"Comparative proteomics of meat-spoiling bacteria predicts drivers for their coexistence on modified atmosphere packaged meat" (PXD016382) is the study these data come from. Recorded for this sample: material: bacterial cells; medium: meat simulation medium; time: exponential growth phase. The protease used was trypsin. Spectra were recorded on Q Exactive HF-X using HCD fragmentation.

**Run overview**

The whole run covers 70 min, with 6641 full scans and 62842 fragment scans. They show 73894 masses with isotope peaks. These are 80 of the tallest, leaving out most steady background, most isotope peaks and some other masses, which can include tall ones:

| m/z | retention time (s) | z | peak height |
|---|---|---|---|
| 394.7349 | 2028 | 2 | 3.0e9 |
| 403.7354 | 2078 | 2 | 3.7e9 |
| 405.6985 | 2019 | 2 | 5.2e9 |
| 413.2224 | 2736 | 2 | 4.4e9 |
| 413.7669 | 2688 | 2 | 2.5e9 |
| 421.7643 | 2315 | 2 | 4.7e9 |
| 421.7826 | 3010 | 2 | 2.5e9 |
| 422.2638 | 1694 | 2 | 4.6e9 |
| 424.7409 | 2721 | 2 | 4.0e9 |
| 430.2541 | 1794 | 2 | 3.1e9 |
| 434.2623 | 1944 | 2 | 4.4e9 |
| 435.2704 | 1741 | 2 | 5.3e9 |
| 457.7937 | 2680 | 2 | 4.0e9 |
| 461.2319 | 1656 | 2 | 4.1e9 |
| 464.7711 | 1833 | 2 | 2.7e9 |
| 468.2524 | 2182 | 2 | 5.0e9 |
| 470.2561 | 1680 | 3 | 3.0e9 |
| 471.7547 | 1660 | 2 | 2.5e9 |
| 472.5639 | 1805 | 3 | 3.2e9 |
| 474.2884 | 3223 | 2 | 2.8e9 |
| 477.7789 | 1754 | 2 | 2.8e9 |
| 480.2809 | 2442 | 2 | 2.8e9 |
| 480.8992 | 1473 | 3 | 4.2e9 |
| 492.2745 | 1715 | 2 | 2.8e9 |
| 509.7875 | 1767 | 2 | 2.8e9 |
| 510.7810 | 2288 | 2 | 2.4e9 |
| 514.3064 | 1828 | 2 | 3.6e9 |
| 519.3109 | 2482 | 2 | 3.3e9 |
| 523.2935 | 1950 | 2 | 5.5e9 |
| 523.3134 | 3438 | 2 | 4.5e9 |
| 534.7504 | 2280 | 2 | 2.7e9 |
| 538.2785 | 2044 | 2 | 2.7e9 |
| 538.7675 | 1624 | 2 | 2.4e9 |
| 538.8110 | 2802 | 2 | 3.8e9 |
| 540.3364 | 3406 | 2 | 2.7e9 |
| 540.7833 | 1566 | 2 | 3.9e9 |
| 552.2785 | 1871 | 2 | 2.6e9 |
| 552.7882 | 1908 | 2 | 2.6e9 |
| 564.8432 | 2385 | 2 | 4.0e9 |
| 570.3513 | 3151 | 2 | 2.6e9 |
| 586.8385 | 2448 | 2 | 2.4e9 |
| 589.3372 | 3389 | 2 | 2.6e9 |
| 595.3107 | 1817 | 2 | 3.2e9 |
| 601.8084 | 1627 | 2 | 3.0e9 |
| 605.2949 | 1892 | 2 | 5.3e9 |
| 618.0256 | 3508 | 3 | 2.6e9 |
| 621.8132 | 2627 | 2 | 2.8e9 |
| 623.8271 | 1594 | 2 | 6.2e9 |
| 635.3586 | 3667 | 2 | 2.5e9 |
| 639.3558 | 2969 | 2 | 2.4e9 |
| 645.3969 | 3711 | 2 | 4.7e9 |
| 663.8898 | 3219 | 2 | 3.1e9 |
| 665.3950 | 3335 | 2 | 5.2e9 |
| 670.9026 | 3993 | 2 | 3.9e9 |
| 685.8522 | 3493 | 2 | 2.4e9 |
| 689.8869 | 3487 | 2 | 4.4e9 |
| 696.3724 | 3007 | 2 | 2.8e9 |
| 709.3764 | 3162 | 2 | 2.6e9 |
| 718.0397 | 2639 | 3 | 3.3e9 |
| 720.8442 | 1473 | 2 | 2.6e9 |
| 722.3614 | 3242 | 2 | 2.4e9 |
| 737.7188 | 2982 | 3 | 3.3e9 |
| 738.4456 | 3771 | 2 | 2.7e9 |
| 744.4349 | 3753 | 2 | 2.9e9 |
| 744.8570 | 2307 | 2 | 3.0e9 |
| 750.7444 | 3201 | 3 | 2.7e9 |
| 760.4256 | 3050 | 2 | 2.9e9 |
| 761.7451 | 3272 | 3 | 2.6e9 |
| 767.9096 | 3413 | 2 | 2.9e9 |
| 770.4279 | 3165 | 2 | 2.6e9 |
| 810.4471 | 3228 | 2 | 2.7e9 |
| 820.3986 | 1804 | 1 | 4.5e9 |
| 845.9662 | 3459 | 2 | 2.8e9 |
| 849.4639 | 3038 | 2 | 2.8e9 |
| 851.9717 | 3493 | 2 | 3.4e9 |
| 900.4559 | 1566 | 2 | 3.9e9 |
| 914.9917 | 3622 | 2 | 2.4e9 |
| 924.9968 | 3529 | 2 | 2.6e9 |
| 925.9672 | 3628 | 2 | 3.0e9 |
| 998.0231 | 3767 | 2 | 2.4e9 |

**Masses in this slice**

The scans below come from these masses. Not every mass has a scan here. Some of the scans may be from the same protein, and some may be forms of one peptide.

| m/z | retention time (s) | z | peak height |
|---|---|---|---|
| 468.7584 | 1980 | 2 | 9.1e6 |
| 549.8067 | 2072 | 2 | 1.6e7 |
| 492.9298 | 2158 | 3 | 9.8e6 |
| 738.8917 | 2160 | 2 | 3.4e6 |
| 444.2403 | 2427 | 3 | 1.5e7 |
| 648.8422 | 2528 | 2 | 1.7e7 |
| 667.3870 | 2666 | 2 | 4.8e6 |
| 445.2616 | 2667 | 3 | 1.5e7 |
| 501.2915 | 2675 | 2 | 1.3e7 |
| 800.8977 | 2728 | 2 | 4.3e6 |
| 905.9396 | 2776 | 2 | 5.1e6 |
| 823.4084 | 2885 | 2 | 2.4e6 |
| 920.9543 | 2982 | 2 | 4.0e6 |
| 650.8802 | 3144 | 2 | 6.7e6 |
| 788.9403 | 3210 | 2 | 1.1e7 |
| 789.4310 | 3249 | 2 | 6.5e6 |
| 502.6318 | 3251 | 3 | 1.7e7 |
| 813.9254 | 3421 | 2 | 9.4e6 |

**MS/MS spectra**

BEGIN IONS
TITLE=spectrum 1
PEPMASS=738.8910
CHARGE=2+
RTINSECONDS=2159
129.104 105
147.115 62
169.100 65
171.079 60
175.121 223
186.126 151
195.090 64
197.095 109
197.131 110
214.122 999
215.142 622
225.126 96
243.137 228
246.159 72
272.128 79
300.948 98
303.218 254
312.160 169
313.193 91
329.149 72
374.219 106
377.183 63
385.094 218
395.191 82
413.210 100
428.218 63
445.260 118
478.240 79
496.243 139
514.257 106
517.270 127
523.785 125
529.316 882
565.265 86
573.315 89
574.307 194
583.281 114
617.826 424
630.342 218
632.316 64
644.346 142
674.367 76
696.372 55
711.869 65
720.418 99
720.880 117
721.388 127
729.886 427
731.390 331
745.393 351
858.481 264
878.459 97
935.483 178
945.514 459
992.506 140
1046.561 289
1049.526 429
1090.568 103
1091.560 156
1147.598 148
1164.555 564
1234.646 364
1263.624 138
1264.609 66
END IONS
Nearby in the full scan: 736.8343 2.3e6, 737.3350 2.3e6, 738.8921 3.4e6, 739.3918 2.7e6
Leading candidate: EISTTSLTDPEKR, probability 99%
From: Peptide ABC transporter substrate-binding protein (RAK27_15785, A0AAW9K989)
Ions assigned: [(175.12, "y1+"), (215.14, "a2+"), (225.13, "b2-H2O+"), (243.14, "b2+"), (303.22, "y2+"), (312.16, "b3-H2O+"), (413.21, "b4-H2O+"), (514.26, "b5-H2O+"), (523.79, "y9++"), (529.32, "y4+"), (574.31, "y10++"), (617.83, "y11++"), (644.35, "y5+"), (674.37, "y12++"), (729.89, "p-H2O++"), (745.39, "y6+"), (858.48, "y7+"), (945.51, "y8+"), (1046.56, "y9+"), (1234.65, "y11+")]

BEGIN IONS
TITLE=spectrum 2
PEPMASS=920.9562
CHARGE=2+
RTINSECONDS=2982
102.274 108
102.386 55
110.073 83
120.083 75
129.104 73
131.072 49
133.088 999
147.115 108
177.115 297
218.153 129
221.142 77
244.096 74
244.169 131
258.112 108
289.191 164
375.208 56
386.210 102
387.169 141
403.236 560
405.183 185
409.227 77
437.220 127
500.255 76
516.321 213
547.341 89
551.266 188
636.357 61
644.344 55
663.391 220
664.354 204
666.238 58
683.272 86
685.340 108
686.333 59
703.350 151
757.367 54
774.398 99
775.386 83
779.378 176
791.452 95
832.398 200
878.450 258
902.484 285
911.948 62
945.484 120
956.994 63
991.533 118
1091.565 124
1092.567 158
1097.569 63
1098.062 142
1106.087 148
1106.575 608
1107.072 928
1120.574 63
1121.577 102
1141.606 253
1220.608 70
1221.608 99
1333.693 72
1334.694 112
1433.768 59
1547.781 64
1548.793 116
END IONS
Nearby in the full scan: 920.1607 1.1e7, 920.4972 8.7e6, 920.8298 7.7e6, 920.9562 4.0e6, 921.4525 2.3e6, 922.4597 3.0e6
Leading candidate: QDLDNNPVLGMAAEEPK, probability 90%
From: Peptide ABC transporter substrate-binding protein (RAK27_15785, A0AAW9K989)
Ions assigned: [(129.10, "y1-H2O+"), (147.12, "y1+"), (244.10, "b2+"), (244.17, "y2+"), (683.27, "b6-NH3+"), (757.37, "y7-H2O+"), (832.40, "y8+"), (911.95, "p-H2O++"), (945.48, "y9+"), (1141.61, "y11+")]

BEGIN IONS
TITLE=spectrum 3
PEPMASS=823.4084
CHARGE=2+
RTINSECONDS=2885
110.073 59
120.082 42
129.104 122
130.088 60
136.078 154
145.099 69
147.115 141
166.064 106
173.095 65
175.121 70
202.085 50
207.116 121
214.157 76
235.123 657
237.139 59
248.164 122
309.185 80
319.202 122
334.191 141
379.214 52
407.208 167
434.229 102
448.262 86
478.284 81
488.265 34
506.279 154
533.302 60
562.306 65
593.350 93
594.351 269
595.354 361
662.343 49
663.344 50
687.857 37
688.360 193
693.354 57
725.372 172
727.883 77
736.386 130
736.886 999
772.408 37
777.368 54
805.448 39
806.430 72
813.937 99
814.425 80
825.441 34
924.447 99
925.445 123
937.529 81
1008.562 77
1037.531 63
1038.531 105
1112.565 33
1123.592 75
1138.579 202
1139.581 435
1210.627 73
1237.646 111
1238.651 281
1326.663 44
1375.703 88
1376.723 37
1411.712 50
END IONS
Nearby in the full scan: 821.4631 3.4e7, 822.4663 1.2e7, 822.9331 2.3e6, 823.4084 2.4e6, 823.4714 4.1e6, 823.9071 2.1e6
Leading candidate: YASNSDALVYNGPFK, probability 90%
From: Peptide ABC transporter substrate-binding protein (RAK27_15785, A0AAW9K989)
Ions assigned: [(120.08, "F immonium"), (129.10, "y1-H2O+"), (130.09, "y1-NH3+"), (136.08, "Y immonium"), (147.12, "y1+"), (207.12, "a2+"), (448.26, "y4+"), (562.31, "y5+"), (725.37, "y6+"), (937.53, "y8+"), (1008.56, "y9+"), (1123.59, "y10+"), (1210.63, "y11+"), (1411.71, "y13+")]

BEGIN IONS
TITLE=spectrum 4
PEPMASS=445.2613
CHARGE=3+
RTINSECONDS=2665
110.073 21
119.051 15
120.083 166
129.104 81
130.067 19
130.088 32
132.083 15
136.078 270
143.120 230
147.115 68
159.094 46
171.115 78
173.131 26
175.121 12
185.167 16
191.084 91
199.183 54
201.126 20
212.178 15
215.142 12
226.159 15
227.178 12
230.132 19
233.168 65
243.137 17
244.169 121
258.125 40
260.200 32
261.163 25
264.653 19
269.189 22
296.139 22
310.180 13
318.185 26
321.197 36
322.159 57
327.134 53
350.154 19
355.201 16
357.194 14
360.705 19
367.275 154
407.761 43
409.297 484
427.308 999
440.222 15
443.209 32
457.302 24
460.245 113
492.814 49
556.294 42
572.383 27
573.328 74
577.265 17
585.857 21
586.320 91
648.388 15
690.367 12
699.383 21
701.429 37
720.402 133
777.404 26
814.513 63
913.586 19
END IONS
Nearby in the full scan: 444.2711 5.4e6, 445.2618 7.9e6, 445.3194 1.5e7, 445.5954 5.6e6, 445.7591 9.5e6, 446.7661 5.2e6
Leading candidate: YWAVLEKPTVK, probability 99%
From: Peptide ABC transporter substrate-binding protein (RAK27_15785, A0AAW9K989)
Ions assigned: [(129.10, "y1-H2O+"), (130.09, "y1-NH3+"), (136.08, "Y immonium"), (147.12, "y1+"), (159.09, "W immonium"), (322.16, "a2+"), (350.15, "b2+"), (407.76, "y7++"), (457.30, "y8++"), (492.81, "y9++"), (572.38, "y5+"), (585.86, "y10++"), (701.43, "y6+"), (814.51, "y7+"), (913.59, "y8+")]
Probably co-isolated: GLFISEPK, 2+, precursor 445.76. Ions: b2+ 171.12, y2+ 244.17, b3+ 318.19, y4+ 460.25, y5+ 573.33, y6+ 720.40

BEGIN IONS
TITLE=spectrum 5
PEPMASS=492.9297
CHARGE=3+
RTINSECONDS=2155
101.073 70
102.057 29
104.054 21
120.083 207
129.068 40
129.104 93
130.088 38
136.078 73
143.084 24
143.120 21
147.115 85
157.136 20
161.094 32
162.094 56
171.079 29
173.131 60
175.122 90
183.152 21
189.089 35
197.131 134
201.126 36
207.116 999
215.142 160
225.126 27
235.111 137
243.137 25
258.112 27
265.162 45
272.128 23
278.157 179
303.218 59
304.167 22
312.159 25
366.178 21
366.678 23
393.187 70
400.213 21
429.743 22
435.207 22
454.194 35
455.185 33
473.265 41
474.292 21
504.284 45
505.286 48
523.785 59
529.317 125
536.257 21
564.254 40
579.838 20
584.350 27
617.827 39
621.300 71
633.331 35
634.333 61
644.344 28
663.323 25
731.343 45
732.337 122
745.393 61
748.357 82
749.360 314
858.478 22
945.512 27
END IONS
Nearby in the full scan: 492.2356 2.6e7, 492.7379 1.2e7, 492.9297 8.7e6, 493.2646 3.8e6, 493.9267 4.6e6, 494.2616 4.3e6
Same neutral mass as scan 1, at another charge and at about the same time. Shared peaks include scan 1's y2+, y4+, y5+, y6+, y7+, y8+, y9++ and y11++.
Leading candidate: EISTTSLTDPEKR, probability 99%
From: Peptide ABC transporter substrate-binding protein (RAK27_15785, A0AAW9K989)
Ions assigned: [(102.06, "a1+"), (175.12, "y1+"), (215.14, "a2+"), (225.13, "b2-H2O+"), (243.14, "b2+"), (265.16, "y4++"), (303.22, "y2+"), (312.16, "b3-H2O+"), (429.74, "y7++"), (473.27, "y8++"), (523.79, "y9++"), (529.32, "y4+"), (617.83, "y11++"), (644.34, "y5+"), (745.39, "y6+"), (858.48, "y7+"), (945.51, "y8+")]

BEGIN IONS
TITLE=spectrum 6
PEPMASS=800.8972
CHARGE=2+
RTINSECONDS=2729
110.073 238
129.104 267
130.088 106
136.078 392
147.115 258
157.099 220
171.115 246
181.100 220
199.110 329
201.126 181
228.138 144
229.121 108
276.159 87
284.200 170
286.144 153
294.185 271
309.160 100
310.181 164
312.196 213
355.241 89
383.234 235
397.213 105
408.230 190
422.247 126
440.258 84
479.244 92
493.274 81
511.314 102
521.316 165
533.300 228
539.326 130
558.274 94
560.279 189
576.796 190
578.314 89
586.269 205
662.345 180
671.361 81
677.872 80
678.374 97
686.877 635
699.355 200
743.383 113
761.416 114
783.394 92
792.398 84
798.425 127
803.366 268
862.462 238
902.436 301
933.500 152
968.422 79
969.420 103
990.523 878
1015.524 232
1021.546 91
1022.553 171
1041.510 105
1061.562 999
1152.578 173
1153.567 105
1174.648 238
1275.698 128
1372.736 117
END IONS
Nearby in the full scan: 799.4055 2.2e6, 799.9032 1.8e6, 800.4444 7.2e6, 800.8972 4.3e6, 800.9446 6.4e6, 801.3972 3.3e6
Leading candidate: DIGYHLVGADYSYK, probability 99%
From: Peptide ABC transporter substrate-binding protein (RAK27_15785, A0AAW9K989)
Ions assigned: [(110.07, "H immonium"), (129.10, "y1-H2O+"), (130.09, "y1-NH3+"), (136.08, "Y immonium"), (147.12, "y1+"), (201.13, "a2+"), (229.12, "b2+"), (286.14, "b3+"), (310.18, "y2+"), (397.21, "y3+"), (558.27, "a5+"), (560.28, "y4+"), (576.80, "y10++"), (586.27, "b5+"), (671.36, "a6+"), (699.36, "b6+"), (743.38, "y13++"), (798.43, "b7+"), (803.37, "y7+"), (902.44, "y8+"), (1015.52, "y9+"), (1041.51, "b10+"), (1152.58, "y10+")]
Probably co-isolated: VGAPTIAGATVEGTVEK, 2+, precursor 800.44. Ions: b2+ 157.10, b3+ 228.14, y2+ 276.16, y5+ 533.30, b6+ 539.33, y6+ 662.35, y7+ 761.42, y8+ 862.46, y9+ 933.50, y10+ 990.52, y11+ 1061.56, y12+ 1174.65, y13+ 1275.70

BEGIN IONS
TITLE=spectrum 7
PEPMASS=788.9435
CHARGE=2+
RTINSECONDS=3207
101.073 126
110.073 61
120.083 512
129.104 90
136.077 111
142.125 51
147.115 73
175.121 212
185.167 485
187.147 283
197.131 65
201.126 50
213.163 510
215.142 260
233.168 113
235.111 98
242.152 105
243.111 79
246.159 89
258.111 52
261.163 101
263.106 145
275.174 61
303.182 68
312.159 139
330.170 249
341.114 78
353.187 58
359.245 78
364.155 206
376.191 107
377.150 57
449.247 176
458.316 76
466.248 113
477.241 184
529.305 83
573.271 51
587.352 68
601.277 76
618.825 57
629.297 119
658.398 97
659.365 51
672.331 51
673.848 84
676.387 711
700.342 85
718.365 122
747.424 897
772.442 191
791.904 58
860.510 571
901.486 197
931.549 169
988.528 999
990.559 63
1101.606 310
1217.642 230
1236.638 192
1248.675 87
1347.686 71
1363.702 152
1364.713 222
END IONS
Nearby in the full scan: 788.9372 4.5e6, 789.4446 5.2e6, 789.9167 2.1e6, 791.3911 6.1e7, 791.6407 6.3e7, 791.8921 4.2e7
Leading candidate: VLFDNGAIAPIYQR, probability 90%
From: Peptide ABC transporter substrate-binding protein (RAK27_15785, A0AAW9K989)
Ions assigned: [(101.07, "Q immonium"), (120.08, "F immonium"), (136.08, "Y immonium"), (175.12, "y1+"), (185.17, "a2+"), (213.16, "b2+"), (233.17, "int. LF-CO"), (235.11, "int. FD-CO"), (242.15, "int. GAI"), (243.11, "int. NGA"), (261.16, "int. LF"), (263.11, "int. FD"), (303.18, "y2+"), (376.19, "int. LFD"), (377.15, "int. FDN"), (466.25, "y3+"), (629.30, "b6-NH3+"), (659.37, "y5-NH3+"), (676.39, "y5+"), (700.34, "b7-NH3+"), (747.42, "y6+"), (860.51, "y7+"), (901.49, "b9+"), (931.55, "y8+"), (1217.64, "y11+"), (1347.69, "y12-NH3+"), (1364.71, "y12+")]
Probably co-isolated: ITDFLSENAEVIAR, 2+, precursor 789.42. Ions: b2+ 215.14, y2+ 246.16, b3+ 330.17, y3+ 359.25, y4+ 458.32, b4+ 477.24, y6+ 658.40, y7+ 772.44, y10+ 1101.61, y11+ 1248.68, y12+ 1363.70

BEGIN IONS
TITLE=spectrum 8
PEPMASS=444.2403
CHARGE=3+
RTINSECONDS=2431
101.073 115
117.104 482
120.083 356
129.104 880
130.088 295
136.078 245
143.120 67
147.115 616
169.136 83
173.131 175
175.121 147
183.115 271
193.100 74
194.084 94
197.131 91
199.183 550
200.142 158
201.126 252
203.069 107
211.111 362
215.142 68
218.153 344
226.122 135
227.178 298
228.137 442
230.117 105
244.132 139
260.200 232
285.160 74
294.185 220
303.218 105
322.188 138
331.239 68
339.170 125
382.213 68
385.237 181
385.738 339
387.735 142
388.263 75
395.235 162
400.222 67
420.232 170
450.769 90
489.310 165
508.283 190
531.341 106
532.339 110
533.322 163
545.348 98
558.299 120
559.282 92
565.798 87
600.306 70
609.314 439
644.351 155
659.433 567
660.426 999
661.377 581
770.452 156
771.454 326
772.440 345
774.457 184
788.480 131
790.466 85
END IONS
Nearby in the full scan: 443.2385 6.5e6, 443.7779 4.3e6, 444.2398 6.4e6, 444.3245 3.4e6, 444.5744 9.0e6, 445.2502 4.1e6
Leading candidate: ISDDKLTYTFK, probability 99%
From: Peptide ABC transporter substrate-binding protein (RAK27_15785, A0AAW9K989)
Ions assigned: [(120.08, "F immonium"), (129.10, "y1-H2O+"), (130.09, "y1-NH3+"), (136.08, "Y immonium"), (147.12, "y1+"), (173.13, "a2+"), (183.12, "b2-H2O+"), (201.13, "b2+"), (294.19, "y2+"), (395.24, "y3+"), (450.77, "y7++"), (508.28, "y8++"), (558.30, "y4+"), (559.28, "b5+"), (565.80, "y9++"), (600.31, "y10-H2O++"), (609.31, "y10++"), (772.44, "y6+")]

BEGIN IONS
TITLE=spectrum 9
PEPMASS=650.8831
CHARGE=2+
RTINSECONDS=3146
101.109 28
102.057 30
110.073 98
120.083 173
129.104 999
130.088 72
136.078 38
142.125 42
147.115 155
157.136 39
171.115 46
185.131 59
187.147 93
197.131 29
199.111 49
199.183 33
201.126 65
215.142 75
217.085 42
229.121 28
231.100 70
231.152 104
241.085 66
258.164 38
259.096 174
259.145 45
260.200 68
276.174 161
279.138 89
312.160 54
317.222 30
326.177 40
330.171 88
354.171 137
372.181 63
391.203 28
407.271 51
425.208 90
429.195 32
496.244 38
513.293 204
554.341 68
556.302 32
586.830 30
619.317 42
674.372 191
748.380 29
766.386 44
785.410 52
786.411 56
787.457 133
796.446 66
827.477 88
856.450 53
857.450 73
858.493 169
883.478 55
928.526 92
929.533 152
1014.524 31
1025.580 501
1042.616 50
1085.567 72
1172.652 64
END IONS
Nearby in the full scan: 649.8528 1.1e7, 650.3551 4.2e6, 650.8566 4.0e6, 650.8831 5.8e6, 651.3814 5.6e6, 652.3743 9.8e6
Leading candidate: KFPTSSVFFLK, probability 90%
From: Peptide ABC transporter substrate-binding protein (RAK27_15785, A0AAW9K989)
Ions assigned: [(101.11, "a1+"), (120.08, "F immonium"), (129.10, "y1-H2O+"), (130.09, "y1-NH3+"), (147.12, "y1+"), (258.16, "b2-H2O+"), (259.15, "b2-NH3+"), (260.20, "y2+"), (276.17, "b2+"), (407.27, "y3+"), (513.29, "y9++"), (554.34, "y4+"), (586.83, "y10++"), (619.32, "int. PTSSVF"), (827.48, "y7+"), (928.53, "y8+"), (1025.58, "y9+"), (1172.65, "y10+")]
Probably co-isolated: EELAAIGNWAVK, 2+, precursor 650.86. Ions: b2+ 259.10, y3+ 317.22, b3+ 372.18, y6+ 674.37, y7+ 787.46, y8+ 858.49, y9+ 929.53, y10+ 1042.62

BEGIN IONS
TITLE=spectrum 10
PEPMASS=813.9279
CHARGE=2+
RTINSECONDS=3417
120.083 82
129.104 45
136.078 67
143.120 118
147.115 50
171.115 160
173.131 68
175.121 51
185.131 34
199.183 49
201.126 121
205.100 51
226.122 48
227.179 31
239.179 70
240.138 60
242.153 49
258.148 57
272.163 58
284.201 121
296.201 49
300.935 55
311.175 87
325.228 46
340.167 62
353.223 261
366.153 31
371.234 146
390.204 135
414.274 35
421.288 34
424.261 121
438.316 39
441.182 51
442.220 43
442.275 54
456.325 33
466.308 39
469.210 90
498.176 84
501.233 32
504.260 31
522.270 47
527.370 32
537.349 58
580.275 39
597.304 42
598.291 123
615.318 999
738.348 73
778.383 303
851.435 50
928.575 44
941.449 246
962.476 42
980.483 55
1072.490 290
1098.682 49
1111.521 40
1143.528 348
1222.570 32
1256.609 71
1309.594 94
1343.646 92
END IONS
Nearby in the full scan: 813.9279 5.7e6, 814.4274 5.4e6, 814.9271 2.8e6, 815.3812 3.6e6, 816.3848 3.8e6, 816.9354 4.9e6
Leading candidate: GLLSLAMYYPQNEK, probability 99%
From: Peptide ABC transporter substrate-binding protein (RAK27_15785, A0AAW9K989)
Ions assigned: [(129.10, "y1-H2O+"), (136.08, "Y immonium"), (143.12, "a2+"), (147.12, "y1+"), (171.12, "b2+"), (173.13, "int. LS-CO"), (185.13, "int. LA"), (199.18, "int. LL-CO"), (201.13, "int. LS"), (226.12, "int. PQ"), (227.18, "int. LL"), (258.15, "y2-H2O+"), (272.16, "int. SLA"), (284.20, "b3+"), (340.17, "int. PQN"), (353.22, "b4-H2O+"), (366.15, "int. AMY"), (371.23, "b4+"), (390.20, "y3+"), (466.31, "b5-H2O+"), (469.21, "int. PQNE"), (501.23, "y4-NH3+"), (537.35, "b6-H2O+"), (597.30, "y5-H2O+"), (598.29, "y5-NH3+"), (615.32, "y5+"), (778.38, "y6+"), (941.45, "y7+"), (1072.49, "y8+"), (1143.53, "y9+"), (1256.61, "y10+"), (1343.65, "y11+")]

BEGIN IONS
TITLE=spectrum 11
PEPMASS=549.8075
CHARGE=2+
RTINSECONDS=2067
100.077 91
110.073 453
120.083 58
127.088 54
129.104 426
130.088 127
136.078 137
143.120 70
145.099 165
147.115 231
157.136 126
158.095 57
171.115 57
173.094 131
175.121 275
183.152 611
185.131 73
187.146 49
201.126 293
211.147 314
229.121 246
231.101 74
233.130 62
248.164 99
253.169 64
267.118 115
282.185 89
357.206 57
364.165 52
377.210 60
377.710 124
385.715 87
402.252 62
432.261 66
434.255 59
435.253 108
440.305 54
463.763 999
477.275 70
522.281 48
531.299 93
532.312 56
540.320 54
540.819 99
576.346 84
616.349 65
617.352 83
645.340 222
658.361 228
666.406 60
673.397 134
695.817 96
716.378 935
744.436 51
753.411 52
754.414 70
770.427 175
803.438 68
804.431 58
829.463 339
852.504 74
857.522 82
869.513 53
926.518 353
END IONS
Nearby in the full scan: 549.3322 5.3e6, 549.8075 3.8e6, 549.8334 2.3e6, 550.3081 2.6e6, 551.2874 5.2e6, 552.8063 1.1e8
Leading candidate: ATPLANENIR, probability 99%
From: Peptide ABC transporter substrate-binding protein (RAK27_15785, A0AAW9K989)
Ions assigned: [(145.10, "a2+"), (158.10, "y1-NH3+"), (173.09, "b2+"), (175.12, "y1+"), (282.19, "int. PLA"), (402.25, "y3+"), (463.76, "y8++"), (531.30, "y4+"), (645.34, "y5+"), (716.38, "y6+"), (829.46, "y7+"), (926.52, "y8+")]

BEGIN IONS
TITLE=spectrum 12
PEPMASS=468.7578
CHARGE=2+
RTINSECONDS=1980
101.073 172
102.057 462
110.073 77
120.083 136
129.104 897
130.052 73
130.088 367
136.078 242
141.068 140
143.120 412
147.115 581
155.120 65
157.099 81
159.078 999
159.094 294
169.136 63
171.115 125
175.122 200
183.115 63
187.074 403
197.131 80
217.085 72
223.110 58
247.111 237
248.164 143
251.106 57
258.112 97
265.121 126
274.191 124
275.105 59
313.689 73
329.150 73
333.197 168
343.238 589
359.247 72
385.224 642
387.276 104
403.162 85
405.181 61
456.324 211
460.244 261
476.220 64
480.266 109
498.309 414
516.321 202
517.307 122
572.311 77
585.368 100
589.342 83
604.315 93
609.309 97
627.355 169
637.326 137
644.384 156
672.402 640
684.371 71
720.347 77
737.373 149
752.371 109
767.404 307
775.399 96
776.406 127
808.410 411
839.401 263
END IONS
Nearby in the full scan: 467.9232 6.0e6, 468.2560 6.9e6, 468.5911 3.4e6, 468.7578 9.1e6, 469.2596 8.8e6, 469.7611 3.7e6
Leading candidate: KAQEFWK, probability 99%
From: Peptide ABC transporter substrate-binding protein (RAK27_15785, A0AAW9K989)
Ions assigned: [(101.07, "Q immonium"), (102.06, "E immonium"), (120.08, "F immonium"), (129.10, "y1-H2O+"), (130.09, "y1-NH3+"), (147.12, "y1+"), (159.09, "W immonium"), (183.12, "b2-NH3+"), (329.15, "int. AQE"), (333.20, "y2+"), (405.18, "int. QEF"), (460.24, "p-NH3++"), (476.22, "int. AQEF"), (480.27, "y3+"), (604.32, "b5+"), (609.31, "y4+"), (720.35, "y5-NH3+"), (737.37, "y5+"), (808.41, "y6+")]
Probably co-isolated: RIDIEGEQNVTK, 3+, precursor 467.92. Ions: y2+ 248.16, b3+ 385.22, b4+ 498.31, y5+ 589.34, b5+ 627.36

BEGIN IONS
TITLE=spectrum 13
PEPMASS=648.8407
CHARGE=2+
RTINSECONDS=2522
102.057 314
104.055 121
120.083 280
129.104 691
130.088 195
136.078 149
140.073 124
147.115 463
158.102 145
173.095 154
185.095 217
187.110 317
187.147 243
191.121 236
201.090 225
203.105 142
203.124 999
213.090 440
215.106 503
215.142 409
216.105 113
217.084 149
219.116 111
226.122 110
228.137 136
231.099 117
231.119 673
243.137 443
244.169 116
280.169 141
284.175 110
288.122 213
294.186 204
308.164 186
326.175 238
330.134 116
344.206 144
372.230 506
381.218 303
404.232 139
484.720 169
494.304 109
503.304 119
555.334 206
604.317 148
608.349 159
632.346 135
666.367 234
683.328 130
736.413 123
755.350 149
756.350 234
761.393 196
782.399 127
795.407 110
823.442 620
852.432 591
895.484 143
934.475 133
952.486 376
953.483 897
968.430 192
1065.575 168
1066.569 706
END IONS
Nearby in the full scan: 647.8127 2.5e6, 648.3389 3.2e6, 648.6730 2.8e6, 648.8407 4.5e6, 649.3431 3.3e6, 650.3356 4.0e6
Leading candidate: MVLTGEYVQTR, probability 98%
From: Peptide ABC transporter substrate-binding protein (RAK27_15785, A0AAW9K989)
Ions assigned: [(102.06, "E immonium"), (104.06, "M immonium"), (136.08, "Y immonium"), (203.12, "a2+"), (231.12, "b2+"), (288.12, "int. TGE"), (344.21, "b3+"), (404.23, "y3+"), (503.30, "y4+"), (666.37, "y5+"), (795.41, "y6+"), (852.43, "y7+"), (953.48, "y8+"), (1066.57, "y9+")]
Probably co-isolated: ETLESQNLSFK, 2+, precursor 648.33. Ions: y1+ 147.12, b2+ 231.10, y2+ 294.19, y3+ 381.22, y4+ 494.30, y5+ 608.35, y6+ 736.41, y7+ 823.44, y8+ 952.49, y9+ 1065.58

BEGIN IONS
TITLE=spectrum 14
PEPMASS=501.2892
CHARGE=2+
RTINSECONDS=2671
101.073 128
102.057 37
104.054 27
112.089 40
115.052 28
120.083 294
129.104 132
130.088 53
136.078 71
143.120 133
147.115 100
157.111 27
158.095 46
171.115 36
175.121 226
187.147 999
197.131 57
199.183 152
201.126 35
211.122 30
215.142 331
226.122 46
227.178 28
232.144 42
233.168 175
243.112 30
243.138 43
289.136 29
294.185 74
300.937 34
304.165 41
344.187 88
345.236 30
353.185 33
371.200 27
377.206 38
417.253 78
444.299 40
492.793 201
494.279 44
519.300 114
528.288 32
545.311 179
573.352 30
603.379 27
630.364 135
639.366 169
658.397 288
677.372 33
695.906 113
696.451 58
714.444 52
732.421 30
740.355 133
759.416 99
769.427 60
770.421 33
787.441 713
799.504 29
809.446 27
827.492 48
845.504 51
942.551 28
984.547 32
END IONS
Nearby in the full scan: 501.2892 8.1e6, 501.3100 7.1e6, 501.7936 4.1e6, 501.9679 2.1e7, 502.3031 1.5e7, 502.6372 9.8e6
Leading candidate: TLEIQLER, probability 90%
From: Peptide ABC transporter substrate-binding protein (RAK27_15785, A0AAW9K989)
Ions assigned: [(101.07, "Q immonium"), (102.06, "E immonium"), (112.09, "R-NH3 immonium"), (157.11, "y1-H2O+"), (158.10, "y1-NH3+"), (175.12, "y1+"), (187.15, "a2+"), (197.13, "b2-H2O+"), (215.14, "b2+"), (243.14, "int. LE"), (304.17, "y2+"), (344.19, "b3+"), (353.19, "int. EIQ-H2O"), (371.20, "int. EIQ"), (417.25, "y3+"), (528.29, "y4-NH3+"), (545.31, "y4+"), (658.40, "y5+"), (769.43, "y6-H2O+"), (770.42, "y6-NH3+"), (787.44, "y6+"), (809.45, "b7-H2O+")]
Probably co-isolated: RLEILAMR, 2+, precursor 501.31. Ions: b6+ 696.45, y6+ 732.42, b7+ 827.49, y7+ 845.50

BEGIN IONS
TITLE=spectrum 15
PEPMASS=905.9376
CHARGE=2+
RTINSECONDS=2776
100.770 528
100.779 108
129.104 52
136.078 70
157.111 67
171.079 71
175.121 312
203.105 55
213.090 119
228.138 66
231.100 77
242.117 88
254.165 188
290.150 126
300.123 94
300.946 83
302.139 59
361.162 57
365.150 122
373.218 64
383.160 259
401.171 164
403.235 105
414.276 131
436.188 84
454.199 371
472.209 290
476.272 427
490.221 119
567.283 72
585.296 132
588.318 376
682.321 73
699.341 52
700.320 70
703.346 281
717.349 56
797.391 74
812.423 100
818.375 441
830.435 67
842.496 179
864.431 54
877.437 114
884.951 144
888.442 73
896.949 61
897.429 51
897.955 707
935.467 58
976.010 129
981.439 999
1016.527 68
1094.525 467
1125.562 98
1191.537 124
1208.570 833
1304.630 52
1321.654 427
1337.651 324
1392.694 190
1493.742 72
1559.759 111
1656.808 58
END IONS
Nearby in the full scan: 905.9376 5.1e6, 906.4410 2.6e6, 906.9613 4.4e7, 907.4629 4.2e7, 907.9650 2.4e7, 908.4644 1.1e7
Leading candidate: ETSTALNLYDDGQIDR, probability 99%
From: Peptide ABC transporter substrate-binding protein (RAK27_15785, A0AAW9K989)
Ions assigned: [(136.08, "Y immonium"), (157.11, "y1-H2O+"), (175.12, "y1+"), (203.11, "a2+"), (213.09, "b2-H2O+"), (228.14, "int. LN"), (231.10, "b2+"), (290.15, "y2+"), (300.12, "b3-H2O+"), (401.17, "b4-H2O+"), (403.24, "y3+"), (472.21, "b5-H2O+"), (490.22, "b5+"), (585.30, "b6-H2O+"), (588.32, "y5+"), (699.34, "b7-H2O+"), (700.32, "b7-NH3+"), (703.35, "y6+"), (717.35, "b7+"), (812.42, "b8-H2O+"), (818.38, "y7+"), (830.44, "b8+"), (897.43, "p-NH3++"), (981.44, "y8+"), (1094.53, "y9+"), (1191.54, "y10-NH3+"), (1208.57, "y10+"), (1304.63, "y11-NH3+"), (1321.65, "y11+"), (1392.69, "y12+"), (1493.74, "y13+")]

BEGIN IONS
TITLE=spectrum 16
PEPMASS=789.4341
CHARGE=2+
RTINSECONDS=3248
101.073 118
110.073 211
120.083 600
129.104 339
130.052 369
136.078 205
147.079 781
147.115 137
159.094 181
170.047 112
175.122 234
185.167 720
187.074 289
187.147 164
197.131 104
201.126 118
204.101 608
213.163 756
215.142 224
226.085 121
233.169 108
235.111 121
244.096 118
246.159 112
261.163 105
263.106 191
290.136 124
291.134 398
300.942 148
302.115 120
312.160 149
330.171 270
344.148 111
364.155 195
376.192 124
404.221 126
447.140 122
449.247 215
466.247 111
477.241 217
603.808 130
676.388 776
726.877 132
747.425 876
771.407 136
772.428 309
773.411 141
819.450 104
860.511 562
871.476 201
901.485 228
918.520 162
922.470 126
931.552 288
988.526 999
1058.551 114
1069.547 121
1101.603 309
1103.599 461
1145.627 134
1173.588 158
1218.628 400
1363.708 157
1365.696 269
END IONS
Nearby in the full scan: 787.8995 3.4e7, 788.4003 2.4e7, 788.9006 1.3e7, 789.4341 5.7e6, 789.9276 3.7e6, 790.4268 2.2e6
Against scan 7, this peptide measures about 0.98 Da heavier. Shared peaks include that scan's b2+, y1+, y3+, y5+, y6+, y7+ and y8+. Shifted by that mass: scan 7's y11+ to 1218.63, y12+ to 1365.70.
Leading candidate: VLFDN[Deamidated]GAIAPIYQR, probability 98%
From: Peptide ABC transporter substrate-binding protein (RAK27_15785, A0AAW9K989)
Ions assigned: [(101.07, "Q immonium"), (120.08, "F immonium"), (136.08, "Y immonium"), (175.12, "y1+"), (185.17, "a2+"), (213.16, "b2+"), (244.10, "int. N[Deamidated]GA"), (376.19, "int. LFD"), (466.25, "y3+"), (676.39, "y5+"), (747.43, "y6+"), (860.51, "y7+"), (931.55, "y8+"), (1103.60, "y10+"), (1218.63, "y11+"), (1365.70, "y12+")]

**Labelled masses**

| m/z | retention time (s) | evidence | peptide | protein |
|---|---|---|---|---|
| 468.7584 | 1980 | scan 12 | KAQEFWK | Peptide ABC transporter substrate-binding protein (A0AAW9K989) |
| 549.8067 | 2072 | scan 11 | ATPLANENIR | Peptide ABC transporter substrate-binding protein (A0AAW9K989) |
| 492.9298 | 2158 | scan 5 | EISTTSLTDPEKR | Peptide ABC transporter substrate-binding protein (A0AAW9K989) |
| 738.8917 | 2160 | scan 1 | EISTTSLTDPEKR | Peptide ABC transporter substrate-binding protein (A0AAW9K989) |
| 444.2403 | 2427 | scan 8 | ISDDKLTYTFK | Peptide ABC transporter substrate-binding protein (A0AAW9K989) |
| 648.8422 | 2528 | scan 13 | MVLTGEYVQTR | Peptide ABC transporter substrate-binding protein (A0AAW9K989) |
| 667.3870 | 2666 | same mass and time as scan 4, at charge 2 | YWAVLEKPTVK | Peptide ABC transporter substrate-binding protein (A0AAW9K989) |
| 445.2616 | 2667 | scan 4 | YWAVLEKPTVK | Peptide ABC transporter substrate-binding protein (A0AAW9K989) |
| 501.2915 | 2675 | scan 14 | TLEIQLER | Peptide ABC transporter substrate-binding protein (A0AAW9K989) |
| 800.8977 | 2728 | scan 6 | DIGYHLVGADYSYK | Peptide ABC transporter substrate-binding protein (A0AAW9K989) |
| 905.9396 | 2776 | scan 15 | ETSTALNLYDDGQIDR | Peptide ABC transporter substrate-binding protein (A0AAW9K989) |
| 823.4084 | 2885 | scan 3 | YASNSDALVYNGPFK | Peptide ABC transporter substrate-binding protein (A0AAW9K989) |
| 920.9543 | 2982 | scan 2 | QDLDNNPVLGMAAEEPK | Peptide ABC transporter substrate-binding protein (A0AAW9K989) |
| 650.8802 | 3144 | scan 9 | KFPTSSVFFLK | Peptide ABC transporter substrate-binding protein (A0AAW9K989) |
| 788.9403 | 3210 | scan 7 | VLFDNGAIAPIYQR | Peptide ABC transporter substrate-binding protein (A0AAW9K989) |
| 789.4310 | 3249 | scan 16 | VLFDN[Deamidated]GAIAPIYQR | Peptide ABC transporter substrate-binding protein (A0AAW9K989) |
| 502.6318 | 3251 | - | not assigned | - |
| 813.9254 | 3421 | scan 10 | GLLSLAMYYPQNEK | Peptide ABC transporter substrate-binding protein (A0AAW9K989) |

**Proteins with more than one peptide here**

- Scans 1, 2, 3, 4, 5, 6, 7, 8, 9, 10, 11, 12, 13, 14, 15 and 16: 14 peptides of Peptide ABC transporter substrate-binding protein (RAK27_15785, A0AAW9K989). These scans cover residues 85-112, 179-186, 193-206, 215-229, 266-292, 300-310, 319-328, 384-390, 495-507 and 517-555 of its 562 residues.